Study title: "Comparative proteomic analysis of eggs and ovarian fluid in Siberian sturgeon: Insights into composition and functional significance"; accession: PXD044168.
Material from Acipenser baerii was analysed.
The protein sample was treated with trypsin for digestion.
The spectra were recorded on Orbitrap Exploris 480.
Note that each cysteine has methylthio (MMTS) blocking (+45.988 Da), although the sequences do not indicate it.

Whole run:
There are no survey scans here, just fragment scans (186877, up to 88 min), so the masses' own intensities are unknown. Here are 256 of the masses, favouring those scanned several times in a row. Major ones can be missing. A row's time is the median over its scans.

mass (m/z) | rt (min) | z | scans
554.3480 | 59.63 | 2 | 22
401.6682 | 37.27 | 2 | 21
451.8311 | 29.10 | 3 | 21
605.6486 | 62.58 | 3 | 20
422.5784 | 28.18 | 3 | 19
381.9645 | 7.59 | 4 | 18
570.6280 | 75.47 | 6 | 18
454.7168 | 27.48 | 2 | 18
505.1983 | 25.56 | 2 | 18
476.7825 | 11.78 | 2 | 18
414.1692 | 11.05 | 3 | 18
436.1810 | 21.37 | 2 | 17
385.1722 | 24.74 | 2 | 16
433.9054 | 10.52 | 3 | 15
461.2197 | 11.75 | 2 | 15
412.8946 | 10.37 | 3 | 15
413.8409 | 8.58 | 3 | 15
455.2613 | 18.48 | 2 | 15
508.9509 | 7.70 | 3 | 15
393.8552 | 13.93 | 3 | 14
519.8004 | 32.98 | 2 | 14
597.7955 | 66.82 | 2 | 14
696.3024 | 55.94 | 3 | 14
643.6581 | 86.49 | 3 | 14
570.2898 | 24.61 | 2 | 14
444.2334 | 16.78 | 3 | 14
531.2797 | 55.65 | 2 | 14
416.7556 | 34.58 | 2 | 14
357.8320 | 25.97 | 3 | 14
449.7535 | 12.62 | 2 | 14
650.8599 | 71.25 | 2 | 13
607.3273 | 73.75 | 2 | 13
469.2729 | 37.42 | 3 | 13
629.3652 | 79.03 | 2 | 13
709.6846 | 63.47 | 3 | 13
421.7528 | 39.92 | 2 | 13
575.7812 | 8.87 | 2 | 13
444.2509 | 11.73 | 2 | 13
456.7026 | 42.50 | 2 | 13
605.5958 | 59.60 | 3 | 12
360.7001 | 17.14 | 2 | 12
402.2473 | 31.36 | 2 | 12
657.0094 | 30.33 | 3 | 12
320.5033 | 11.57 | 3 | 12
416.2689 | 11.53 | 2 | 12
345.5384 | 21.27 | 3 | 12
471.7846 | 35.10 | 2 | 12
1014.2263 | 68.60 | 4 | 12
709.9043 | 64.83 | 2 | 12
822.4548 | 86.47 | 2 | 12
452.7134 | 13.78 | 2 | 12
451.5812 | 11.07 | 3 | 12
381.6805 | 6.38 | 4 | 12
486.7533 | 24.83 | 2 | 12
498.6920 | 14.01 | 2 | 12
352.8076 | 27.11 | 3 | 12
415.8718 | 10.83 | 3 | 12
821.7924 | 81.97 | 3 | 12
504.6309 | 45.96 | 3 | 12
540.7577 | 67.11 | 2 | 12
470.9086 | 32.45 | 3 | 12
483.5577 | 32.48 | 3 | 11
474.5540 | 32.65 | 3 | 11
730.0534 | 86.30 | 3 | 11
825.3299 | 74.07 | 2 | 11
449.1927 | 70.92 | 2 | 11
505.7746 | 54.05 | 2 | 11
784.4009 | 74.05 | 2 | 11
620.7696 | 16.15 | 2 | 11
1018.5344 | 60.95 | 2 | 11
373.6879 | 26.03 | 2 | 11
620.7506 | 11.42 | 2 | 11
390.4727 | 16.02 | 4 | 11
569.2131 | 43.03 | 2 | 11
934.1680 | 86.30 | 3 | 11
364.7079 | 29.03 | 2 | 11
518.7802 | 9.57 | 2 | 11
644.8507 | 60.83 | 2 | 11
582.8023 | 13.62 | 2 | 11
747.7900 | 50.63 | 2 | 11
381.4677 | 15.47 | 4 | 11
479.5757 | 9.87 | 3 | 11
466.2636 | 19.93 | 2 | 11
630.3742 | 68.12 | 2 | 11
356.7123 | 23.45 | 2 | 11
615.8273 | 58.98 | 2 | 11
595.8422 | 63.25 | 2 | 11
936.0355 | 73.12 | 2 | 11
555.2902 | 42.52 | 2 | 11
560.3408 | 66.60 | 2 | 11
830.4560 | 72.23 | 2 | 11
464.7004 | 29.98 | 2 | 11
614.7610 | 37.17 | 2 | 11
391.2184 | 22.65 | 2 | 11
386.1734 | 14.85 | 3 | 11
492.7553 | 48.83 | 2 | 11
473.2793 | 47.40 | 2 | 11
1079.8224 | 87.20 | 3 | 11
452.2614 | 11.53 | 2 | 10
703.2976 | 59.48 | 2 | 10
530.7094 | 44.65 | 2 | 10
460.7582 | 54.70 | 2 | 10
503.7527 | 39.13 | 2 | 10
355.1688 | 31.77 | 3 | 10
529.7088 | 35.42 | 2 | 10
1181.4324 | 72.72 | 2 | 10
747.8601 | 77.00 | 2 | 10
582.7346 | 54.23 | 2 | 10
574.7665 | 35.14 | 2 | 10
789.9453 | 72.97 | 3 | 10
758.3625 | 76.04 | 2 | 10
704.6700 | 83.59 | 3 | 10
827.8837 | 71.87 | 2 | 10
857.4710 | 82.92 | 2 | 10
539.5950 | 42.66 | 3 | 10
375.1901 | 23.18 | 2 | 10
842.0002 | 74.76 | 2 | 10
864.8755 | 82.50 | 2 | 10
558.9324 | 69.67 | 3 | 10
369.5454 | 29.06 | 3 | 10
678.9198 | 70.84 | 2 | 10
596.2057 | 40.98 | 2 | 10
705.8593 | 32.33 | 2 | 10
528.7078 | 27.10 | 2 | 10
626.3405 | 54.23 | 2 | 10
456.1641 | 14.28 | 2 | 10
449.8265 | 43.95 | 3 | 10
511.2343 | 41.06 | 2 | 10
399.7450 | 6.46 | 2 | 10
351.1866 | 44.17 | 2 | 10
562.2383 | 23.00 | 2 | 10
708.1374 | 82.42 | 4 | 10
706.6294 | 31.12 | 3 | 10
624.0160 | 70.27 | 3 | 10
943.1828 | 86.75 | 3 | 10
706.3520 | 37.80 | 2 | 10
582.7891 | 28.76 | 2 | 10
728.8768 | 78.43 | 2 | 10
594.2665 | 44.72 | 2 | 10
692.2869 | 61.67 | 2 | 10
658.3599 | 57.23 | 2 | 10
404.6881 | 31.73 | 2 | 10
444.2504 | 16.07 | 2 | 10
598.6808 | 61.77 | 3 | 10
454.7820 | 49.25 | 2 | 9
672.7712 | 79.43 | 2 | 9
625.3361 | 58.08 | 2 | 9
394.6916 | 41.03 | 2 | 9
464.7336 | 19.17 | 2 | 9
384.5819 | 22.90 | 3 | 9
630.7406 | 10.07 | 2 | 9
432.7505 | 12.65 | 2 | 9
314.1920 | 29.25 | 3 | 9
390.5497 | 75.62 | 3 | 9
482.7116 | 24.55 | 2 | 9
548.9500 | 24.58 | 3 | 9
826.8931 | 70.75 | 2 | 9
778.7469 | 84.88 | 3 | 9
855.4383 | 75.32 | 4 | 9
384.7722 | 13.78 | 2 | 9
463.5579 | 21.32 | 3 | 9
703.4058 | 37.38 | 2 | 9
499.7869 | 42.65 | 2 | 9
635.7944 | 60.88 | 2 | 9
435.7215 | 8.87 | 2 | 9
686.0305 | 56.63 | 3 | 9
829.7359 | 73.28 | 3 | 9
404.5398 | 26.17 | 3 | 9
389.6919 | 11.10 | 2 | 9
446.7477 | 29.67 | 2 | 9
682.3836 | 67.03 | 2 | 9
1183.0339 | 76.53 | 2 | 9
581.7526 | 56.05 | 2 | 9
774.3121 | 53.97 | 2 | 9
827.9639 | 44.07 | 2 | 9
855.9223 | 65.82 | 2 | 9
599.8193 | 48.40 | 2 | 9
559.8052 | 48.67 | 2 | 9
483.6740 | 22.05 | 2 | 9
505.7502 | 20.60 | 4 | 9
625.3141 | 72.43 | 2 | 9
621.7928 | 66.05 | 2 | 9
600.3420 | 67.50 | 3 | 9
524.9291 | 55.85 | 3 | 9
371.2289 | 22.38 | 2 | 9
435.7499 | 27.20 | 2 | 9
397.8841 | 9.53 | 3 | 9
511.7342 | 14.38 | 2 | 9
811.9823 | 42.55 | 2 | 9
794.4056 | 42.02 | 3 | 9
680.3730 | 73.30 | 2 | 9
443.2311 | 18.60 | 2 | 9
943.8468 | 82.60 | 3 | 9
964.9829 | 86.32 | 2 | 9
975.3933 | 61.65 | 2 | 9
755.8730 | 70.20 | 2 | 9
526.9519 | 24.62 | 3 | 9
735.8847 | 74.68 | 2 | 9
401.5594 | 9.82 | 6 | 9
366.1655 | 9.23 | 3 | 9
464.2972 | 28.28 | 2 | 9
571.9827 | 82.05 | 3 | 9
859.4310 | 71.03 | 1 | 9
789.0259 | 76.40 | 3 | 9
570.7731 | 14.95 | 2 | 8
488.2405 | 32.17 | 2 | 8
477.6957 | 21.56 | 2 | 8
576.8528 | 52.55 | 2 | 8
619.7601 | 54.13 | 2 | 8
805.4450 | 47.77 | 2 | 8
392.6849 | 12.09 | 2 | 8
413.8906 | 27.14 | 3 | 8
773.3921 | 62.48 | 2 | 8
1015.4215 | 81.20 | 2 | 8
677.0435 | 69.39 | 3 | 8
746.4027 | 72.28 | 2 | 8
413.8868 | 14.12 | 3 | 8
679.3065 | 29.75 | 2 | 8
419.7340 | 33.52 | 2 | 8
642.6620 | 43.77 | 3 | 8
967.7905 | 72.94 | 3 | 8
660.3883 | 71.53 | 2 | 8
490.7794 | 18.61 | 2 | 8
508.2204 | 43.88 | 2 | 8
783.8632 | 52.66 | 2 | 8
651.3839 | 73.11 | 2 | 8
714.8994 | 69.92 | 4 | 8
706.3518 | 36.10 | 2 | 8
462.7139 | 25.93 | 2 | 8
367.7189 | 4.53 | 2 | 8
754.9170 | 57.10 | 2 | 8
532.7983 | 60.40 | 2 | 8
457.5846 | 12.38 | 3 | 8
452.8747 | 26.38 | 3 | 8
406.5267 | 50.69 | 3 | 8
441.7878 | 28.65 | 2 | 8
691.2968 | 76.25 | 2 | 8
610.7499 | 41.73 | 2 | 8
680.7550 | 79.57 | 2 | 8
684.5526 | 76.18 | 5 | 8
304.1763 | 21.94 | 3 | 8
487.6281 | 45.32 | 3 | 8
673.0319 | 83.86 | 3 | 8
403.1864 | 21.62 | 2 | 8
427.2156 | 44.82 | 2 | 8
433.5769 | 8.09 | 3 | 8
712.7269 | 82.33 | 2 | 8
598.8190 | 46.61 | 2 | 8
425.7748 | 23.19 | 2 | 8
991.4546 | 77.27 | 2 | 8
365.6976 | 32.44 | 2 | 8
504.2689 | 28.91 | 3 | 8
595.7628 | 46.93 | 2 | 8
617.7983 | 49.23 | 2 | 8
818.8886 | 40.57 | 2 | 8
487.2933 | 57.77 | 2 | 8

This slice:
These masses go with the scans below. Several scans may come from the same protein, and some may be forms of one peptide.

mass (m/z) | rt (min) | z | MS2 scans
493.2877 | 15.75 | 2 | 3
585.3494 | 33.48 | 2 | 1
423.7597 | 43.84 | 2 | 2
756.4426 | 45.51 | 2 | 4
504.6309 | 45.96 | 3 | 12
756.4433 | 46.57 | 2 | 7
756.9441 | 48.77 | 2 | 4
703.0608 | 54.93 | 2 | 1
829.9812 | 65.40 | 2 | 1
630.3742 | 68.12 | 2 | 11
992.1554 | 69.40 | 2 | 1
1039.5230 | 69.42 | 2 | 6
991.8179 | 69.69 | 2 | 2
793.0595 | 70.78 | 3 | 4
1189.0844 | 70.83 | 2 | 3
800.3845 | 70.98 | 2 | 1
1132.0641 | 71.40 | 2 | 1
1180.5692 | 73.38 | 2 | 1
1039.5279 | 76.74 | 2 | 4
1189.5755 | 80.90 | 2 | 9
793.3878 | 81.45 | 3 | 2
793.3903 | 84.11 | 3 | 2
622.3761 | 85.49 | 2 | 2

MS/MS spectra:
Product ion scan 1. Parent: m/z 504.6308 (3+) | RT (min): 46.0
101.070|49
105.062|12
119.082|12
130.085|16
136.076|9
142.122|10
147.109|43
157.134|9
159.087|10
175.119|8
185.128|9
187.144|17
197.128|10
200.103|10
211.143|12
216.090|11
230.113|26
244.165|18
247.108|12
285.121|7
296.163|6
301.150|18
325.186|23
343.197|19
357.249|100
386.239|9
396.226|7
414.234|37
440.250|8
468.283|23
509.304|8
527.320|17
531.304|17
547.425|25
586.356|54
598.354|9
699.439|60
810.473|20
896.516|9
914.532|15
Rank 1: LTQALASQLTQPIK 99%
Labelled peaks: 101.070 (Q immonium), 130.085 (y1-NH3), 157.134 (AL-CO internal), 185.128 (AL internal), 187.144 (a2), 197.128 (b2-H2O), 200.103 (QA internal), 211.143 (PI internal), 230.113 (TQ internal), 301.150 (TQA internal), 325.186 (b3-H2O), 343.197 (b3), 357.249 (y3), 386.239 (a4), 396.226 (b4-H2O), 414.234 (b4), 440.250 (LTQP internal), 468.283 (y4-NH3), 509.304 (b5-H2O), 527.320 (b5), 586.356 (y5), 598.354 (b6), 699.439 (y6), 810.473 (y7-NH3), 896.516 (y8-H2O), 914.532 (y8)

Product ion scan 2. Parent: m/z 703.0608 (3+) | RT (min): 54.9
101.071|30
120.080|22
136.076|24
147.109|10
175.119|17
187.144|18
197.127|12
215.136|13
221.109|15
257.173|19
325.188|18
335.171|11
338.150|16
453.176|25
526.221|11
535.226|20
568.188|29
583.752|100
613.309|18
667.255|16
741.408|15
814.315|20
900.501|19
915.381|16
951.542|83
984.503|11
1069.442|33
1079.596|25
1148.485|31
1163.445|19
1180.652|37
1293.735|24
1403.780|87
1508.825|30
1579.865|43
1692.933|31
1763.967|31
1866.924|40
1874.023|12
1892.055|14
Rank 1: LTQALASQLTQPIKFQYR as its M+1 isotope 99%
Labelled peaks: 101.071 (Q immonium), 120.080 (F immonium), 136.076 (Y immonium), 175.119 (y1), 187.144 (a2), 197.127 (b2-H2O), 215.136 (b2), 325.188 (b3-H2O), 613.309 (y4), 741.408 (y5), 951.542 (y7), 1079.596 (y8), 1180.652 (y9), 1293.735 (y10), 1403.780 (y11-H2O), 1508.825 (y12), 1579.865 (y13), 1692.933 (y14), 1763.967 (y15), 1874.023 (y16-H2O), 1892.055 (y16)

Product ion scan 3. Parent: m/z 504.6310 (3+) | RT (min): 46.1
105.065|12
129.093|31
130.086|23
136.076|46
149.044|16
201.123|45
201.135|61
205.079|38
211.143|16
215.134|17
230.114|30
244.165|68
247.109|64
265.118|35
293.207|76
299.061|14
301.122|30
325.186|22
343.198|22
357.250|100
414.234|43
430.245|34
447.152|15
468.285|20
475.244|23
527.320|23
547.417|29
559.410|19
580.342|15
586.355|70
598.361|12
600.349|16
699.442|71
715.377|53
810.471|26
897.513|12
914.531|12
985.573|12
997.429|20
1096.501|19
The same precursor as scan 1 and at about the same time. The peaks in common include that scan's b3, b4, b5, b6, y3, y5, y6 and y8.
Rank 1: LTQALASQLTQPIK 99%
Labelled peaks: 130.086 (y1-NH3), 325.186 (b3-H2O), 343.198 (b3), 357.250 (y3), 414.234 (b4), 468.285 (y4-NH3), 527.320 (b5), 580.342 (b6-H2O), 586.355 (y5), 598.361 (b6), 699.442 (y6), 810.471 (y7-NH3), 897.513 (y8-NH3), 914.531 (y8), 985.573 (y9)

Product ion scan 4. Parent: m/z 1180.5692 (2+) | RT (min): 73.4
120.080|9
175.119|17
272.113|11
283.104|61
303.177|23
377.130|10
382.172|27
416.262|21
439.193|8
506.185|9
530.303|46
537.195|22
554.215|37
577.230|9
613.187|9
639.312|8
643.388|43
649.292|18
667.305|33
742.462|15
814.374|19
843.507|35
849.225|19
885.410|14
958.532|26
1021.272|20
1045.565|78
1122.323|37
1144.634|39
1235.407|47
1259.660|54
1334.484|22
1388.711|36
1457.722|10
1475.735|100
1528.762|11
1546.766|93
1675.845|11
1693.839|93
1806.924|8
Rank 1: N[Ammonia-loss]GQVGDIFASEDVSDTVLNIQR 50%; alternatively NGQ[Ammonia-loss]VGDIFASEDVSDTVLNIQR 25%
The peaks do not settle the modification site.
Labelled peaks, taking the likeliest candidate: 120.080 (F immonium), 175.119 (y1), 283.104 (b3), 303.177 (y2), 382.172 (b4), 416.262 (y3), 439.193 (b5), 530.303 (y4), 537.195 (b6-NH3), 554.215 (b6), 639.312 (a7), 643.388 (y5), 649.292 (b7-H2O), 667.305 (b7), 742.462 (y6), 814.374 (b8), 843.507 (y7), 885.410 (b9), 958.532 (y8), 1045.565 (y9), 1144.634 (y10), 1259.660 (y11), 1388.711 (y12), 1457.722 (y13-H2O), 1475.735 (y13), 1528.762 (y14-H2O), 1546.766 (y14), 1693.839 (y15), 1806.924 (y16)

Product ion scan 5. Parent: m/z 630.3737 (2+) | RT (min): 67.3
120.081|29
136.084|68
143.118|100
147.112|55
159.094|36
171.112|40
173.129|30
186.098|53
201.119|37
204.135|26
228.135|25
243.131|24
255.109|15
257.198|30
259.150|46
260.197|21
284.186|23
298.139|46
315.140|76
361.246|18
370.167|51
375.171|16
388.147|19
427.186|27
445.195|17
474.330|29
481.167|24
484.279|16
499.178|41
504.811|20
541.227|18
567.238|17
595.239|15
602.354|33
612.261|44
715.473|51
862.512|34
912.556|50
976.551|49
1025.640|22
Rank 1: GILNM[Oxidation]LQLTIK 99%
Labelled peaks: 143.118 (a2), 147.112 (y1), 171.112 (b2), 260.197 (y2), 361.246 (y3), 375.171 (LNM[Oxidation] internal), 474.330 (y4), 715.473 (y6), 862.512 (y7), 912.556 (y8-CH4SO), 976.551 (y8), 1025.640 (y9-CH4SO)

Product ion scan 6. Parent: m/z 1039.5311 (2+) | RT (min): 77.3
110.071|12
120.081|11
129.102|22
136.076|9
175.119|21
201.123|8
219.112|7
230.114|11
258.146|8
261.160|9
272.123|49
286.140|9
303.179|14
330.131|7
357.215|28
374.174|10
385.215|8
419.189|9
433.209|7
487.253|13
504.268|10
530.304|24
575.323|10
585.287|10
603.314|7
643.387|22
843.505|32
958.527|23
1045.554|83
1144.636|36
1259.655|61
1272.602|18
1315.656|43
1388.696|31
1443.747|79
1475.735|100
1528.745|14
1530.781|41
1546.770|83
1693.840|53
Rank 1: VGDIFASEDVSDTVLNIQR 90%
Labelled peaks: 120.081 (F immonium), 129.102 (a2), 175.119 (y1), 201.123 (TV internal), 219.112 (FA internal), 261.160 (IF internal), 272.123 (b3), 286.140 (GDI internal), 303.179 (y2), 357.215 (a4), 385.215 (b4), 433.209 (GDIF internal), 530.304 (y4), 575.323 (a6), 603.314 (b6), 643.387 (y5), 843.505 (y7), 958.527 (y8), 1045.554 (y9), 1144.636 (y10), 1259.655 (y11), 1388.696 (y12), 1475.735 (y13), 1528.745 (y14-H2O), 1546.770 (y14), 1693.840 (y15)

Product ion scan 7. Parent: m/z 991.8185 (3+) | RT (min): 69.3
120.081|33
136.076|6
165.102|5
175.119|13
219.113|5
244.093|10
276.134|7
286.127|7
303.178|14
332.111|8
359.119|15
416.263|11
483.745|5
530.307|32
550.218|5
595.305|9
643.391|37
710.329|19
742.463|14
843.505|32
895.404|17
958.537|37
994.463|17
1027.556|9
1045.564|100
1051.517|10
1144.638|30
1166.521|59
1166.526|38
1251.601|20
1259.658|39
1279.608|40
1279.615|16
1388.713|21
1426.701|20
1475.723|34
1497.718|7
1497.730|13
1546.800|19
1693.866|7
Rank 1: FQYRN[Deamidated]GQVGDIFASEDVSDTVLNIQR as its M+1 isotope 90%
Labelled peaks: 120.081 (F immonium), 136.076 (Y immonium), 175.119 (y1), 219.113 (FA internal), 276.134 (b2), 303.178 (y2), 332.111 (SED internal), 416.263 (y3), 530.307 (y4), 595.305 (b4), 643.391 (y5), 710.329 (b5), 742.463 (y6), 843.505 (y7), 895.404 (b7), 958.537 (y8), 994.463 (b8), 1027.556 (y9-H2O), 1045.564 (y9), 1144.638 (y10), 1166.521 (b10), 1259.658 (y11), 1279.608 (b11), 1388.713 (y12), 1426.701 (b12), 1475.723 (y13), 1497.718 (b13), 1546.800 (y14), 1693.866 (y15)

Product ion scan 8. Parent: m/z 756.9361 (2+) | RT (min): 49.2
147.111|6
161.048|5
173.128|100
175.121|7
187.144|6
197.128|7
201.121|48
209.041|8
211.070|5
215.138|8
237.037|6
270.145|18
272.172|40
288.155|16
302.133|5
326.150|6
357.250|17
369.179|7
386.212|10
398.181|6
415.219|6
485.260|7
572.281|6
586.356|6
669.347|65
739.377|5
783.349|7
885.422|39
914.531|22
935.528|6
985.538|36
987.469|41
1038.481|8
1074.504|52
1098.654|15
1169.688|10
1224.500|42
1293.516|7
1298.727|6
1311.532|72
Relative to scan 3, this peptide measures about 0.99 Da heavier. Shared peaks include that scan's y3, y5 and y8. Shifted by that mass: scan 3's b4 to 415.219.
Rank 1: LTQ[Deamidated]ALASQLTQPIK 99%
Labelled peaks: 147.111 (y1), 187.144 (a2), 197.128 (b2-H2O), 215.138 (b2), 302.133 (TQ[Deamidated]A internal), 357.250 (y3), 415.219 (b4), 586.356 (y5), 669.347 (b7-NH3), 914.531 (y8), 1098.654 (y10), 1169.688 (y11), 1298.727 (y12)

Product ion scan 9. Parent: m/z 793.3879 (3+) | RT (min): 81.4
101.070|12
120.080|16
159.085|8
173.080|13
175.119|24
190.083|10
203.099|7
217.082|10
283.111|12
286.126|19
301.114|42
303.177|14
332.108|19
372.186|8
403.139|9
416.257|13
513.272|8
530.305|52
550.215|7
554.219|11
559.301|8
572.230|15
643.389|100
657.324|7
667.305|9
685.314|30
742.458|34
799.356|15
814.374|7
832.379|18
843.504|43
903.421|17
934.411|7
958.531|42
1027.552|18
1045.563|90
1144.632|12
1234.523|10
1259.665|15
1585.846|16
Against scan 6, this peptide measures about 300.09 Da heavier. Shared peaks include that scan's y2, y4, y5, y7, y8, y9, y10 and y11. Shifted by that mass: that scan's b3 to 572.230 (b6 here), b4 to 685.314 (b7 here), b6 to 903.421 (b9 here).
Rank 1: N[Deamidated]GQVGDIFASEDVSDTVLNIQR 98%
Labelled peaks: 101.070 (Q immonium), 120.080 (F immonium), 175.119 (y1), 217.082 (SE internal), 301.114 (b3), 303.177 (y2), 332.108 (SED internal), 416.257 (y3), 530.305 (y4), 554.219 (b6-H2O), 572.230 (b6), 643.389 (y5), 657.324 (a7), 667.305 (b7-H2O), 685.314 (b7), 742.458 (y6), 814.374 (b8-H2O), 832.379 (b8), 843.504 (y7), 903.421 (b9), 958.531 (y8), 1027.552 (y9-H2O), 1045.563 (y9), 1144.632 (y10), 1234.523 (b12), 1259.665 (y11)

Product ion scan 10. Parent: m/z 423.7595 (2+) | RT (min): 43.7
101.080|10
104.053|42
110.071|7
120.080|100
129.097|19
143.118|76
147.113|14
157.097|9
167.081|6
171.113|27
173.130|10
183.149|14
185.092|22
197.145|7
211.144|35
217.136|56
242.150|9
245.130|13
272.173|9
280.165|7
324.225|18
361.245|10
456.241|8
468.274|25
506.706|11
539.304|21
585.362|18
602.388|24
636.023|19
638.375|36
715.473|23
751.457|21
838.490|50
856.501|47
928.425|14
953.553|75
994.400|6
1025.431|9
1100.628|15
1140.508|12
Rank 1: MLQLTIK 45%
Labelled peaks: 104.053 (M immonium), 147.113 (y1), 217.136 (a2), 245.130 (b2), 361.245 (y3), 585.362 (y5-NH3), 602.388 (y5), 715.473 (y6)

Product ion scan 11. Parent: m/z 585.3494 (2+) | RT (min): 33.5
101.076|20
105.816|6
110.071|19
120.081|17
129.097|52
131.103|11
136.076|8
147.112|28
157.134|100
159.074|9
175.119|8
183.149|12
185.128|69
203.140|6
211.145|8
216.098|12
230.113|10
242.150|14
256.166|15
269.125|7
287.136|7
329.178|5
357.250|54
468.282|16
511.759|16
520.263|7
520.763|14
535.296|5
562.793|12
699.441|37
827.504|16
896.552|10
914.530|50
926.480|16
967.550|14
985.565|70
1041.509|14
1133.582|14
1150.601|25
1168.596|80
Relative to scan 1, the neutral mass is about 342.19 Da lighter. Recurring here: that scan's y3, y6 and y8. Shifted by that mass: scan 1's b5 to 185.128 (b2 here), b6 to 256.166 (b3 here).
Rank 1: ALASQLTQPIK 99%
Labelled peaks: 147.112 (y1), 157.134 (a2), 183.149 (PI-CO internal), 185.128 (b2), 211.145 (PI internal), 216.098 (SQ internal), 230.113 (TQ internal), 242.150 (QL internal), 256.166 (b3), 269.125 (ASQ-H2O internal), 287.136 (ASQ internal), 357.250 (y3), 468.282 (y4-NH3), 699.441 (y6), 827.504 (y7), 914.530 (y8), 967.550 (y9-H2O), 985.565 (y9)

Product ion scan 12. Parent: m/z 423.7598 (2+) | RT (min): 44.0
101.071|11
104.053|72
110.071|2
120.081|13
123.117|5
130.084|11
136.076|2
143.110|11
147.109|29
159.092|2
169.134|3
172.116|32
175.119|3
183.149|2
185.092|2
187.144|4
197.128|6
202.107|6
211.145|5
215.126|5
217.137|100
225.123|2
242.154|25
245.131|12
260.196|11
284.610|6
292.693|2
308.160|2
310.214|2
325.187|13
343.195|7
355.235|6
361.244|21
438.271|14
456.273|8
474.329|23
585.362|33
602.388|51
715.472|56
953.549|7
Compared with scan 5, this peptide measures about 413.23 Da lighter. Shared peaks include that scan's y2, y3, y4 and y6.
Rank 1: MLQLTIK 99%
Labelled peaks: 101.071 (Q immonium), 104.053 (M immonium), 130.084 (y1-NH3), 217.137 (a2), 245.131 (b2), 260.196 (y2), 292.693 (y5-H2O^2), 325.187 (QLT-H2O internal), 343.195 (QLT internal), 355.235 (LQL internal), 361.244 (y3), 474.329 (y4), 585.362 (y5-NH3), 602.388 (y5), 715.472 (y6)

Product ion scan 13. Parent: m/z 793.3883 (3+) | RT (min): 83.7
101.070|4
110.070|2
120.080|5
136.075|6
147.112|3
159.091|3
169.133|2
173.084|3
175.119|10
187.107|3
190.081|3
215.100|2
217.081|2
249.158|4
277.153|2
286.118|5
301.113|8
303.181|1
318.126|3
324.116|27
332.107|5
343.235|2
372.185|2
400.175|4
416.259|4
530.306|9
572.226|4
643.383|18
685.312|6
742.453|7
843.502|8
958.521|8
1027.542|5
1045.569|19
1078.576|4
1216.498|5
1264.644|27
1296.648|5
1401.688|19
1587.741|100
The same precursor as scan 9, but 2 min later. Recurring here: that scan's y2, y3, y4, y5, y6, y7, y8 and y9.
Rank 1: N[Deamidated]GQVGDIFASEDVSDTVLNIQR 95%
Labelled peaks: 101.070 (Q immonium), 120.080 (F immonium), 175.119 (y1), 301.113 (b3), 303.181 (y2), 332.107 (SED internal), 372.185 (a4), 400.175 (b4), 416.259 (y3), 530.306 (y4), 572.226 (b6), 643.383 (y5), 685.312 (b7), 742.453 (y6), 843.502 (y7), 958.521 (y8), 1027.542 (y9-H2O), 1045.569 (y9), 1216.498 (b12-H2O)

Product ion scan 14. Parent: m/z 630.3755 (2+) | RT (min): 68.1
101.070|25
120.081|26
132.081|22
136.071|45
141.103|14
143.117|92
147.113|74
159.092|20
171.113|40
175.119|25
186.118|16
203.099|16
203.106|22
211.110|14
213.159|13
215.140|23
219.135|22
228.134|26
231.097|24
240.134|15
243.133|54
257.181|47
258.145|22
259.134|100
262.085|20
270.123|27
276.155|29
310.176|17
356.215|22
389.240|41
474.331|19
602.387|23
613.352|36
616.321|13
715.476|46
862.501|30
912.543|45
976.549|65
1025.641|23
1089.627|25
The same precursor as scan 5. Recurring here: scan 5's b2, y1, y4, y6, y7 and y8.
Rank 1: GILNM[Oxidation]LQLTIK 99%
Labelled peaks: 101.070 (Q immonium), 143.117 (a2), 147.113 (y1), 171.113 (b2), 474.331 (y4), 602.387 (y5), 715.476 (y6), 862.501 (y7), 976.549 (y8), 1025.641 (y9-CH4SO), 1089.627 (y9)

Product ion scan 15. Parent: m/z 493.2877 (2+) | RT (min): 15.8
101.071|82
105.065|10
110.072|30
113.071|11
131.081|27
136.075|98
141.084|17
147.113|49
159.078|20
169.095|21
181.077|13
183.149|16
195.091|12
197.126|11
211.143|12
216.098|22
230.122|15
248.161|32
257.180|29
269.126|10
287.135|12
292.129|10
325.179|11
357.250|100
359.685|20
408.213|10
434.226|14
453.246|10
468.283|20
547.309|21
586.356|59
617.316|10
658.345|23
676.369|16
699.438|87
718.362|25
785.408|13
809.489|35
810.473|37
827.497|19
Relative to scan 11, the neutral mass is about 184.12 Da lighter. The peaks in common include that scan's y1, y3, y6 and y7.
Rank 1: ASQLTQPIK 99%
Labelled peaks: 101.071 (Q immonium), 131.081 (a2), 147.113 (y1), 159.078 (b2), 183.149 (PI-CO internal), 211.143 (PI internal), 216.098 (SQ internal), 269.126 (b3-H2O), 287.135 (b3), 357.250 (y3), 468.283 (y4-NH3), 586.356 (y5), 699.438 (y6), 809.489 (y7-H2O), 810.473 (y7-NH3), 827.497 (y7)

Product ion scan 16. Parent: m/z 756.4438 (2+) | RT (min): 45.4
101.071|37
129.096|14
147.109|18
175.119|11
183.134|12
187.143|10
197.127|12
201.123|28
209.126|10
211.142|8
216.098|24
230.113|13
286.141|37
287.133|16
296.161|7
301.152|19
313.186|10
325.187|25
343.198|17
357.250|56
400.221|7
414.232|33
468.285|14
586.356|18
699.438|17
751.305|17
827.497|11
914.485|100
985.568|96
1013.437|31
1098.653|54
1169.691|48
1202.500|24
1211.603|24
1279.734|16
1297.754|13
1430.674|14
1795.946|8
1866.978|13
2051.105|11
The same neutral mass as scan 3, at another charge. Shared peaks include scan 3's b3, b4, y3, y5, y6 and y9.
Rank 1: LTQALASQLTQPIK 99%
Labelled peaks: 101.071 (Q immonium), 187.143 (a2), 197.127 (b2-H2O), 216.098 (SQ internal), 230.113 (TQ internal), 287.133 (ASQ internal), 301.152 (TQA internal), 313.186 (QAL internal), 325.187 (b3-H2O), 343.198 (b3), 357.250 (y3), 400.221 (LASQ internal), 414.232 (b4), 468.285 (y4-NH3), 586.356 (y5), 699.438 (y6), 827.497 (y7), 985.568 (y9), 1098.653 (y10), 1169.691 (y11), 1279.734 (y12-H2O), 1297.754 (y12)

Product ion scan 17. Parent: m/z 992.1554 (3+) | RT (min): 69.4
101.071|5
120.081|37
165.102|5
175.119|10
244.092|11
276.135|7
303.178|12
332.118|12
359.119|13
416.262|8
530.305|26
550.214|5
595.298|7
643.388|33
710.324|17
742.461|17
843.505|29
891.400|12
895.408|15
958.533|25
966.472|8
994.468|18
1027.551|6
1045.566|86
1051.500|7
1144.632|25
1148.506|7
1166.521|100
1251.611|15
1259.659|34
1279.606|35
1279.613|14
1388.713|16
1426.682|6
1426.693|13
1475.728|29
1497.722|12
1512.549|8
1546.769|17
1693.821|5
Rank 1: FQYRN[Deamidated]GQVGDIFASEDVSDTVLNIQR as its M+2 isotope 90%
Labelled peaks: 101.071 (Q immonium), 120.081 (F immonium), 175.119 (y1), 276.135 (b2), 303.178 (y2), 416.262 (y3), 530.305 (y4), 595.298 (b4), 643.388 (y5), 710.324 (b5), 742.461 (y6), 843.505 (y7), 895.408 (b7), 958.533 (y8), 994.468 (b8), 1027.551 (y9-H2O), 1045.566 (y9), 1051.500 (b9), 1144.632 (y10), 1148.506 (b10-H2O), 1166.521 (b10), 1251.611 (a11), 1259.659 (y11), 1279.606 (b11), 1388.713 (y12), 1426.682 (b12), 1475.728 (y13), 1497.722 (b13), 1546.769 (y14)

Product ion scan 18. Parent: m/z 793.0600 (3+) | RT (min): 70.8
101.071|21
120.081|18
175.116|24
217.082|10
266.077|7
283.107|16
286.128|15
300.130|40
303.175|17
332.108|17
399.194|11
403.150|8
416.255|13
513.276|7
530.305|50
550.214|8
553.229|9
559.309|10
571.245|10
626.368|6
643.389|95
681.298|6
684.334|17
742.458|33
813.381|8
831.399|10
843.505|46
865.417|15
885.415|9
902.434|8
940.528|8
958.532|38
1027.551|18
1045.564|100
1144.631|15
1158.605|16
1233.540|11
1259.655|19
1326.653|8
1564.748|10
Compared with scan 9, this peptide measures about 0.98 Da lighter. The peaks in common include that scan's y4, y5, y6, y7, y8, y9, y10 and y11. Moved by the same mass: that scan's b3 to 300.130, b6 to 571.245, b7 to 684.334, b8 to 831.399, b9 to 902.434.
Rank 1: NGQVGDIFASEDVSDTVLNIQR 99%
Labelled peaks: 101.071 (Q immonium), 120.081 (F immonium), 175.116 (y1), 217.082 (SE internal), 283.107 (b3-NH3), 300.130 (b3), 303.175 (y2), 332.108 (SED internal), 399.194 (b4), 416.255 (y3), 513.276 (y4-NH3), 530.305 (y4), 553.229 (b6-H2O), 571.245 (b6), 626.368 (y5-NH3), 643.389 (y5), 684.334 (b7), 742.458 (y6), 813.381 (b8-H2O), 831.399 (b8), 843.505 (y7), 885.415 (b9-NH3), 902.434 (b9), 940.528 (y8-H2O), 958.532 (y8), 1027.551 (y9-H2O), 1045.564 (y9), 1144.631 (y10), 1233.540 (b12), 1259.655 (y11)

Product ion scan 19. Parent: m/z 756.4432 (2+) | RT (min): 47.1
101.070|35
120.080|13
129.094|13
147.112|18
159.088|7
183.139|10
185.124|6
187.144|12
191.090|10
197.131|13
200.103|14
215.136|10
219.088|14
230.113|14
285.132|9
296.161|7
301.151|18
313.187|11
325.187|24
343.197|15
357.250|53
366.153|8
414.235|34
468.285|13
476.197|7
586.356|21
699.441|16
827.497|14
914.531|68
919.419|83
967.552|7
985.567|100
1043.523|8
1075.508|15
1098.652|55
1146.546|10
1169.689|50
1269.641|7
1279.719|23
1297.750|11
The same neutral mass as scan 3, in a different charge state. Shared peaks include scan 3's b3, b4, y3, y5, y6, y8 and y9.
Rank 1: LTQALASQLTQPIK 99%
Labelled peaks: 101.070 (Q immonium), 147.112 (y1), 187.144 (a2), 197.131 (b2-H2O), 200.103 (QA internal), 215.136 (b2), 230.113 (TQ internal), 301.151 (TQA internal), 313.187 (QAL internal), 325.187 (b3-H2O), 343.197 (b3), 357.250 (y3), 414.235 (b4), 468.285 (y4-NH3), 586.356 (y5), 699.441 (y6), 827.497 (y7), 914.531 (y8), 967.552 (y9-H2O), 985.567 (y9), 1098.652 (y10), 1169.689 (y11), 1297.750 (y12)

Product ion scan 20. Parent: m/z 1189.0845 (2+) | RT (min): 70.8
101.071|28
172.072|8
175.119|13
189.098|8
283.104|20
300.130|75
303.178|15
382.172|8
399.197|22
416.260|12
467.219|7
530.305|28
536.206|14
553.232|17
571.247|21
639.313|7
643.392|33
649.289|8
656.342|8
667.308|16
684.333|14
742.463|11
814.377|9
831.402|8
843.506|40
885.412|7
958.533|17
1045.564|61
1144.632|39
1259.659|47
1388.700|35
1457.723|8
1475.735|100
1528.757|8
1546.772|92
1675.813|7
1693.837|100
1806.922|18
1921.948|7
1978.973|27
Same neutral mass as scan 18, in a different charge state and at about the same time. The peaks in common include that scan's y4, y5, y6, y7, y8, y9, y10 and y11.
Rank 1: NGQVGDIFASEDVSDTVLNIQR 99%
Labelled peaks: 101.071 (Q immonium), 172.072 (b2), 175.119 (y1), 283.104 (b3-NH3), 300.130 (b3), 303.178 (y2), 382.172 (b4-NH3), 399.197 (b4), 416.260 (y3), 530.305 (y4), 553.232 (b6-H2O), 571.247 (b6), 643.392 (y5), 667.308 (b7-NH3), 684.333 (b7), 742.463 (y6), 814.377 (b8-NH3), 831.402 (b8), 843.506 (y7), 885.412 (b9-NH3), 958.533 (y8), 1045.564 (y9), 1144.632 (y10), 1259.659 (y11), 1388.700 (y12), 1457.723 (y13-H2O), 1475.735 (y13), 1528.757 (y14-H2O), 1546.772 (y14), 1693.837 (y15), 1806.922 (y16), 1921.948 (y17), 1978.973 (y18)

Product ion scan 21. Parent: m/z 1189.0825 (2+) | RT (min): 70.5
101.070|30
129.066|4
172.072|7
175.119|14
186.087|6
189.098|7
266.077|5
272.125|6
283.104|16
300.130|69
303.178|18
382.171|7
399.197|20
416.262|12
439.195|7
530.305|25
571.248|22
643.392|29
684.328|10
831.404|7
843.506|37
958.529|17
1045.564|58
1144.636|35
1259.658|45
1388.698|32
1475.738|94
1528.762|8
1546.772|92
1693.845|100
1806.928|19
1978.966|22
Same precursor as scan 20 and at about the same time. The peaks in common include that scan's y10, y11, y12, y13, y14, y15, y16 and y18.
Rank 1: NGQVGDIFASEDVSDTVLNIQR 99%
Labelled peaks: 101.070 (Q immonium), 172.072 (b2), 175.119 (y1), 186.087 (GQ internal), 272.125 (VGD internal), 283.104 (b3-NH3), 300.130 (b3), 303.178 (y2), 382.171 (b4-NH3), 399.197 (b4), 416.262 (y3), 439.195 (b5-NH3), 530.305 (y4), 571.248 (b6), 643.392 (y5), 684.328 (b7), 831.404 (b8), 843.506 (y7), 958.529 (y8), 1045.564 (y9), 1144.636 (y10), 1259.658 (y11), 1388.698 (y12), 1475.738 (y13), 1528.762 (y14-H2O), 1546.772 (y14), 1693.845 (y15), 1806.928 (y16), 1978.966 (y18)

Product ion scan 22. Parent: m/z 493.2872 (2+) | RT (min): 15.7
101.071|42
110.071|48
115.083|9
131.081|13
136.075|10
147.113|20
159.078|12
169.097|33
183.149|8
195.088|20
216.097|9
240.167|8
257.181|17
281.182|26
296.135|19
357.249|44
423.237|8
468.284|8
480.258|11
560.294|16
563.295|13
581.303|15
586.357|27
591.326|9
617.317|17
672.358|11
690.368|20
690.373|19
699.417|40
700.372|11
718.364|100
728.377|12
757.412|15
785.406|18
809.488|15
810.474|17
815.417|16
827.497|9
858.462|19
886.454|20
Same precursor as scan 15 and at about the same time. The peaks in common include scan 15's b2, y1, y3, y5 and y7.
Rank 1: ASQLTQPIK 95%
Labelled peaks: 101.071 (Q immonium), 131.081 (a2), 147.113 (y1), 159.078 (b2), 357.249 (y3), 468.284 (y4-NH3), 586.357 (y5), 809.488 (y7-H2O), 810.474 (y7-NH3), 827.497 (y7)

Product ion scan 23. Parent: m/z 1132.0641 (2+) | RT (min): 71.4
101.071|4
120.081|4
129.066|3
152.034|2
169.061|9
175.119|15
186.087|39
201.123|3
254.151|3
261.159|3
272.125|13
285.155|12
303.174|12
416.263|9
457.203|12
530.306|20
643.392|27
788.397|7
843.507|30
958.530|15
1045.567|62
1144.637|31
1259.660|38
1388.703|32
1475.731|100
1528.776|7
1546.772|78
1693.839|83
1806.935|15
Against scan 21, this peptide measures about 114.04 Da lighter. Shared peaks include that scan's y9, y10, y11, y12, y13, y14, y15 and y16. Shifted by that mass: that scan's b3 to 186.087 (b2 here), b4 to 285.155 (b3 here), b6 to 457.203 (b5 here).
Rank 1: GQVGDIFASEDVSDTVLNIQR 99%
Labelled peaks: 101.071 (Q immonium), 120.081 (F immonium), 169.061 (b2-NH3), 175.119 (y1), 186.087 (b2), 201.123 (TV internal), 261.159 (IF internal), 272.125 (VGD internal), 285.155 (b3), 303.174 (y2), 416.263 (y3), 457.203 (b5), 530.306 (y4), 643.392 (y5), 788.397 (b8), 843.507 (y7), 958.530 (y8), 1045.567 (y9), 1144.637 (y10), 1259.660 (y11), 1388.703 (y12), 1475.731 (y13), 1528.776 (y14-H2O), 1546.772 (y14), 1693.839 (y15), 1806.935 (y16)

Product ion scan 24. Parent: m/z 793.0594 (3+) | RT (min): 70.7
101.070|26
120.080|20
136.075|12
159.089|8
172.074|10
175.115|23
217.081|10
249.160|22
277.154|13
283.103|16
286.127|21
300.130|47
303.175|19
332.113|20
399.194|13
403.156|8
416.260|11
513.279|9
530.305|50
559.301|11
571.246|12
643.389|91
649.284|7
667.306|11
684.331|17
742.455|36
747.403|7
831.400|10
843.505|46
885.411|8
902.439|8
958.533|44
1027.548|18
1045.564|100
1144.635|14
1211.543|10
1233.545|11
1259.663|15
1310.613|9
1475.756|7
The same precursor as scan 18 and at about the same time. The peaks in common include that scan's y4, y5, y6, y7, y8, y9, y10 and y11.
Rank 1: NGQVGDIFASEDVSDTVLNIQR 99%
Labelled peaks: 101.070 (Q immonium), 120.080 (F immonium), 172.074 (b2), 217.081 (SE internal), 283.103 (b3-NH3), 300.130 (b3), 303.175 (y2), 399.194 (b4), 416.260 (y3), 513.279 (y4-NH3), 530.305 (y4), 571.246 (b6), 643.389 (y5), 667.306 (b7-NH3), 684.331 (b7), 742.455 (y6), 831.400 (b8), 843.505 (y7), 885.411 (b9-NH3), 902.439 (b9), 958.533 (y8), 1027.548 (y9-H2O), 1045.564 (y9), 1144.635 (y10), 1233.545 (b12), 1259.663 (y11)

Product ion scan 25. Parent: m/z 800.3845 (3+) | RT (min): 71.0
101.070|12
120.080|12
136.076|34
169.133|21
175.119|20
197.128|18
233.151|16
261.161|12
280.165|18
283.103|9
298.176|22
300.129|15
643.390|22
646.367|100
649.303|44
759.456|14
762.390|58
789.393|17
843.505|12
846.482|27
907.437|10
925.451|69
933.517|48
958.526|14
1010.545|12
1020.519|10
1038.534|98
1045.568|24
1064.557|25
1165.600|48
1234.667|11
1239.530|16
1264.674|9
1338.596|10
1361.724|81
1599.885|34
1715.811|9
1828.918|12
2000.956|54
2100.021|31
Rank 1: NGQVGDIFASEDVSDTVLNIQR and a sodium ion in place of a proton (+21.982 Da), position not fixed by the fragments 40%
Labelled peaks: 101.070 (Q immonium), 120.080 (F immonium), 175.119 (y1), 283.103 (b3-NH3), 300.129 (b3), 643.390 (y5), 843.505 (y7), 958.526 (y8), 1045.568 (y9), 1715.811 (y15), 1828.918 (y16), 2000.956 (y18), 2100.021 (y19)

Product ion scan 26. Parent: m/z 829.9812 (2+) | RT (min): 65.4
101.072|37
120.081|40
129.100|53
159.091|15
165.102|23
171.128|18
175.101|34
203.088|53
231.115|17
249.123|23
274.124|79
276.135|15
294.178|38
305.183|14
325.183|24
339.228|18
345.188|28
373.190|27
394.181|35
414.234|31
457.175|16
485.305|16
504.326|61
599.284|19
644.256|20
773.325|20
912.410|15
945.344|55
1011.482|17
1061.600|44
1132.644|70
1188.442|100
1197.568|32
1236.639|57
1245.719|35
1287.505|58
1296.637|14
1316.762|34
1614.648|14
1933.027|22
Relative to scan 16, the neutral mass is about 147.07 Da heavier. Shared peaks include that scan's b4. Moved by the same mass: scan 16's y3 to 504.326 (y4 here), y9 to 1132.644 (y10 here), y10 to 1245.719 (y11 here), y11 to 1316.762 (y12 here).
Rank 1: LTQALASQLTQPIKF 90%
Labelled peaks: 101.072 (Q immonium), 120.081 (F immonium), 294.178 (y2), 325.183 (b3-H2O), 414.234 (b4), 504.326 (y4), 1061.600 (y9), 1132.644 (y10), 1245.719 (y11), 1316.762 (y12)

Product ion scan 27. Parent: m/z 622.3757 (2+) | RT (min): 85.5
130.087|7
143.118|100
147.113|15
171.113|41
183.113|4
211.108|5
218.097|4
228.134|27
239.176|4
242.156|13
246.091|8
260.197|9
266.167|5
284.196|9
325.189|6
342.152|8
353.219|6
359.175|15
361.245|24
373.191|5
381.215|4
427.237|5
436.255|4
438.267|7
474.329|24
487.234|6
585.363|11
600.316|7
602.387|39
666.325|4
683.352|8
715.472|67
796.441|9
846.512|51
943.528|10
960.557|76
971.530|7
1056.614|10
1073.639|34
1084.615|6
Compared with scan 5, the neutral mass is about 16.00 Da lighter. Shared peaks include scan 5's b2, y1, y2, y3, y4 and y6. Shifted by that mass: scan 5's y7 to 846.512, y8 to 960.557.
Rank 1: GILNMLQLTIK 99%
Labelled peaks: 130.087 (y1-NH3), 143.118 (a2), 147.113 (y1), 171.113 (b2), 218.097 (NM-CO internal), 228.134 (LN internal), 246.091 (NM internal), 260.197 (y2), 284.196 (b3), 359.175 (LNM internal), 361.245 (y3), 373.191 (MLQ internal), 381.215 (b4-NH3), 474.329 (y4), 487.234 (NMLQ internal), 585.363 (y5-NH3), 602.387 (y5), 715.472 (y6), 846.512 (y7), 943.528 (y8-NH3), 960.557 (y8), 1056.614 (y9-NH3), 1073.639 (y9)

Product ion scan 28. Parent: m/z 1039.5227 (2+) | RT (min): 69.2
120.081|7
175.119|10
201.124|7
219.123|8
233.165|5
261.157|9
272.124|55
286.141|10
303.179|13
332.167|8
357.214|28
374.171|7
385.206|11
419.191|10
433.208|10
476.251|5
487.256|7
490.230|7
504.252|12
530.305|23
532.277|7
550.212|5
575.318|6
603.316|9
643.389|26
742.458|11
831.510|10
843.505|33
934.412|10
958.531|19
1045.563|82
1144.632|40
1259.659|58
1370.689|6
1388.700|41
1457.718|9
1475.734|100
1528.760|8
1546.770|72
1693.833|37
The same precursor as scan 6, but 8 min earlier. Recurring here: scan 6's y8, y9, y10, y11, y12, y13, y14 and y15.
Rank 1: VGDIFASEDVSDTVLNIQR 99%
Labelled peaks: 120.081 (F immonium), 175.119 (y1), 201.124 (TV internal), 233.165 (IF-CO internal), 261.157 (IF internal), 272.124 (b3), 286.141 (GDI internal), 303.179 (y2), 357.214 (a4), 385.206 (b4), 433.208 (GDIF internal), 530.305 (y4), 532.277 (b5), 575.318 (a6), 603.316 (b6), 643.389 (y5), 742.458 (y6), 843.505 (y7), 934.412 (b9), 958.531 (y8), 1045.563 (y9), 1144.632 (y10), 1259.659 (y11), 1370.689 (y12-H2O), 1388.700 (y12), 1457.718 (y13-H2O), 1475.734 (y13), 1528.760 (y14-H2O), 1546.770 (y14), 1693.833 (y15)

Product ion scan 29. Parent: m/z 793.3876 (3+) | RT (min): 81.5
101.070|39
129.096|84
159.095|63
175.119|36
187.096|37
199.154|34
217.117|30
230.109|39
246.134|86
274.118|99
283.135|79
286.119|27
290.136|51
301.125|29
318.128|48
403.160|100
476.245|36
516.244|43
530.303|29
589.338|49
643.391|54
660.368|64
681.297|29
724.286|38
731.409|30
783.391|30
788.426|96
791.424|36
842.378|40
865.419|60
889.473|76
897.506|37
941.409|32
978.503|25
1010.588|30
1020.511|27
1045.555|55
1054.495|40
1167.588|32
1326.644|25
The same precursor as scan 9 and at about the same time. The peaks in common include that scan's y1, y4, y5 and y9.
Rank 1: N[Deamidated]GQVGDIFASEDVSDTVLNIQR 55%
Labelled peaks: 101.070 (Q immonium), 175.119 (y1), 530.303 (y4), 643.391 (y5), 1045.555 (y9)

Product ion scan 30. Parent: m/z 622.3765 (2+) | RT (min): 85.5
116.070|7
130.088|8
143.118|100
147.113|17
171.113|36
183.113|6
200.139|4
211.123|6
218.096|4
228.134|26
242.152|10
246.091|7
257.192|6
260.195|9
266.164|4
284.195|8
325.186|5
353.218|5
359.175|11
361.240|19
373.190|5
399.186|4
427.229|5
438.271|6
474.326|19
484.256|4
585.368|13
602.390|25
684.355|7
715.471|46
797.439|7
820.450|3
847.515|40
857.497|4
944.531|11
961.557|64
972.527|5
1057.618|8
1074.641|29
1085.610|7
Same precursor as scan 27 and at about the same time. Shared peaks include that scan's b2, b3, y1, y2, y3, y4, y5 and y6.
Rank 1: GILNMLQLTIK 99%
Labelled peaks: 130.088 (y1-NH3), 143.118 (a2), 147.113 (y1), 171.113 (b2), 200.139 (LN-CO internal), 218.096 (NM-CO internal), 228.134 (LN internal), 246.091 (NM internal), 260.195 (y2), 284.195 (b3), 359.175 (LNM internal), 361.240 (y3), 373.190 (MLQ internal), 474.326 (y4), 585.368 (y5-NH3), 602.390 (y5), 715.471 (y6)

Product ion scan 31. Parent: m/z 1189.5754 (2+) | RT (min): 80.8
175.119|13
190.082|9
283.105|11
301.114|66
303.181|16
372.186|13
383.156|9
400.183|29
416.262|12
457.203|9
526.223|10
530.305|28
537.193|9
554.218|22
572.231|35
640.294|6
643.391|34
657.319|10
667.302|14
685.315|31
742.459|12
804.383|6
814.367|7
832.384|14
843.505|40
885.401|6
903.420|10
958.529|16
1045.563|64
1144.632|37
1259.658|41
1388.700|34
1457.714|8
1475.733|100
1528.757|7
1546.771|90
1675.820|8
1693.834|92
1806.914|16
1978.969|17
Same neutral mass as scan 9, in a different charge state. Recurring here: that scan's y4, y5, y6, y7, y8, y9, y10 and y11.
Rank 1: N[Deamidated]GQVGDIFASEDVSDTVLNIQR 98%
Labelled peaks: 175.119 (y1), 283.105 (b3-H2O), 301.114 (b3), 303.181 (y2), 372.186 (a4), 383.156 (b4-NH3), 400.183 (b4), 416.262 (y3), 457.203 (b5), 530.305 (y4), 554.218 (b6-H2O), 572.231 (b6), 643.391 (y5), 657.319 (a7), 667.302 (b7-H2O), 685.315 (b7), 742.459 (y6), 804.383 (a8), 814.367 (b8-H2O), 832.384 (b8), 843.505 (y7), 903.420 (b9), 958.529 (y8), 1045.563 (y9), 1144.632 (y10), 1259.658 (y11), 1388.700 (y12), 1457.714 (y13-H2O), 1475.733 (y13), 1528.757 (y14-H2O), 1546.771 (y14), 1675.820 (y15-H2O), 1693.834 (y15), 1806.914 (y16), 1978.969 (y18)

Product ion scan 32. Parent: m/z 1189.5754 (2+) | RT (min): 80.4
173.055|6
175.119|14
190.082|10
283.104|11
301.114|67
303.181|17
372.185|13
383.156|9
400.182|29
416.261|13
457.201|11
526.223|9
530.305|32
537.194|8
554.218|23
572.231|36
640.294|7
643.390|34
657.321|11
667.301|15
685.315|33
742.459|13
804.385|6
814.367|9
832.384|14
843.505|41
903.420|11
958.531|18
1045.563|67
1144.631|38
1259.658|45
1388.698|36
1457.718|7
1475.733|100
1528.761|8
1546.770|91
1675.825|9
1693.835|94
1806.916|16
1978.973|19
Same precursor as scan 31 and at about the same time. The peaks in common include scan 31's y10, y11, y12, y13, y14, y15, y16 and y18.
Rank 1: N[Deamidated]GQVGDIFASEDVSDTVLNIQR 98%
Labelled peaks: 173.055 (b2), 175.119 (y1), 283.104 (b3-H2O), 301.114 (b3), 372.185 (a4), 383.156 (b4-NH3), 400.182 (b4), 416.261 (y3), 457.201 (b5), 530.305 (y4), 554.218 (b6-H2O), 572.231 (b6), 643.390 (y5), 657.321 (a7), 667.301 (b7-H2O), 685.315 (b7), 742.459 (y6), 804.385 (a8), 814.367 (b8-H2O), 832.384 (b8), 843.505 (y7), 903.420 (b9), 958.531 (y8), 1045.563 (y9), 1144.631 (y10), 1259.658 (y11), 1388.698 (y12), 1457.718 (y13-H2O), 1475.733 (y13), 1528.761 (y14-H2O), 1546.770 (y14), 1675.825 (y15-H2O), 1693.835 (y15), 1806.916 (y16), 1978.973 (y18)

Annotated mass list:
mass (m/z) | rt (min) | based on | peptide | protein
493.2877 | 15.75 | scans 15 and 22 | ASQLTQPIK | Vitellogenin (E1AW13)
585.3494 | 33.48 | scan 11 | ALASQLTQPIK | Vitellogenin (E1AW13)
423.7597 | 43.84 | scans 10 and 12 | MLQLTIK | Vitellogenin (E1AW13)
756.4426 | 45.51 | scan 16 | LTQALASQLTQPIK | Vitellogenin (E1AW13)
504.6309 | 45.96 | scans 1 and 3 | LTQALASQLTQPIK | Vitellogenin (E1AW13)
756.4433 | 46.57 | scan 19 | LTQALASQLTQPIK | Vitellogenin (E1AW13)
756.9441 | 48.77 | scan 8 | LTQ[Deamidated]ALASQLTQPIK | Vitellogenin (E1AW13)
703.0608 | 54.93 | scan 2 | LTQALASQLTQPIKFQYR as its M+1 isotope | Vitellogenin (E1AW13)
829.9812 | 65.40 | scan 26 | LTQALASQLTQPIKF | Vitellogenin (E1AW13)
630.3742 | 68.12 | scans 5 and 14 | GILNM[Oxidation]LQLTIK | Vitellogenin (E1AW13)
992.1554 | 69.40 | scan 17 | FQYRN[Deamidated]GQVGDIFASEDVSDTVLNIQR as its M+2 isotope | Vitellogenin (E1AW13)
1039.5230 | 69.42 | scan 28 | VGDIFASEDVSDTVLNIQR | Vitellogenin (E1AW13)
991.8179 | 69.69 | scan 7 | FQYRN[Deamidated]GQVGDIFASEDVSDTVLNIQR as its M+1 isotope | Vitellogenin (E1AW13)
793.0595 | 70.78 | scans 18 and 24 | NGQVGDIFASEDVSDTVLNIQR | Vitellogenin (E1AW13)
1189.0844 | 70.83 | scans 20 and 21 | NGQVGDIFASEDVSDTVLNIQR | Vitellogenin (E1AW13)
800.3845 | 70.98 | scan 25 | NGQVGDIFASEDVSDTVLNIQR with a sodium ion in place of a proton (+21.982 Da) (unlocalised) (only a guess) | Vitellogenin (E1AW13), if the peptide is right
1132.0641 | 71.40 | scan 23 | GQVGDIFASEDVSDTVLNIQR | Vitellogenin (E1AW13)
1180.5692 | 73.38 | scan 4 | N[Ammonia-loss]GQVGDIFASEDVSDTVLNIQR (only a guess) | Vitellogenin (E1AW13), if the peptide is right
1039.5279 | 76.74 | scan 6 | VGDIFASEDVSDTVLNIQR | Vitellogenin (E1AW13)
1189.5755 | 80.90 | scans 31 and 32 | N[Deamidated]GQVGDIFASEDVSDTVLNIQR | Vitellogenin (E1AW13)
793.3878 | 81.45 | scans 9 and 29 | N[Deamidated]GQVGDIFASEDVSDTVLNIQR | Vitellogenin (E1AW13)
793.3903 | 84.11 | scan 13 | N[Deamidated]GQVGDIFASEDVSDTVLNIQR | Vitellogenin (E1AW13)
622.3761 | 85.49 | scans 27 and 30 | GILNMLQLTIK | Vitellogenin (E1AW13)

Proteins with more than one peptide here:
- Scans 1, 2, 3, 5, 6, 7, 8, 9, 11, 12, 13, 14, 15, 16, 17, 18, 19, 20, 21, 22, 23, 24, 26, 27, 28, 30, 31 and 32: 11 peptides of Vitellogenin (E1AW13, Acipenser baerii). These scans cover residues 80-130 of its 1669 residues. Scans 4, 10, 25 and 29 may belong here too.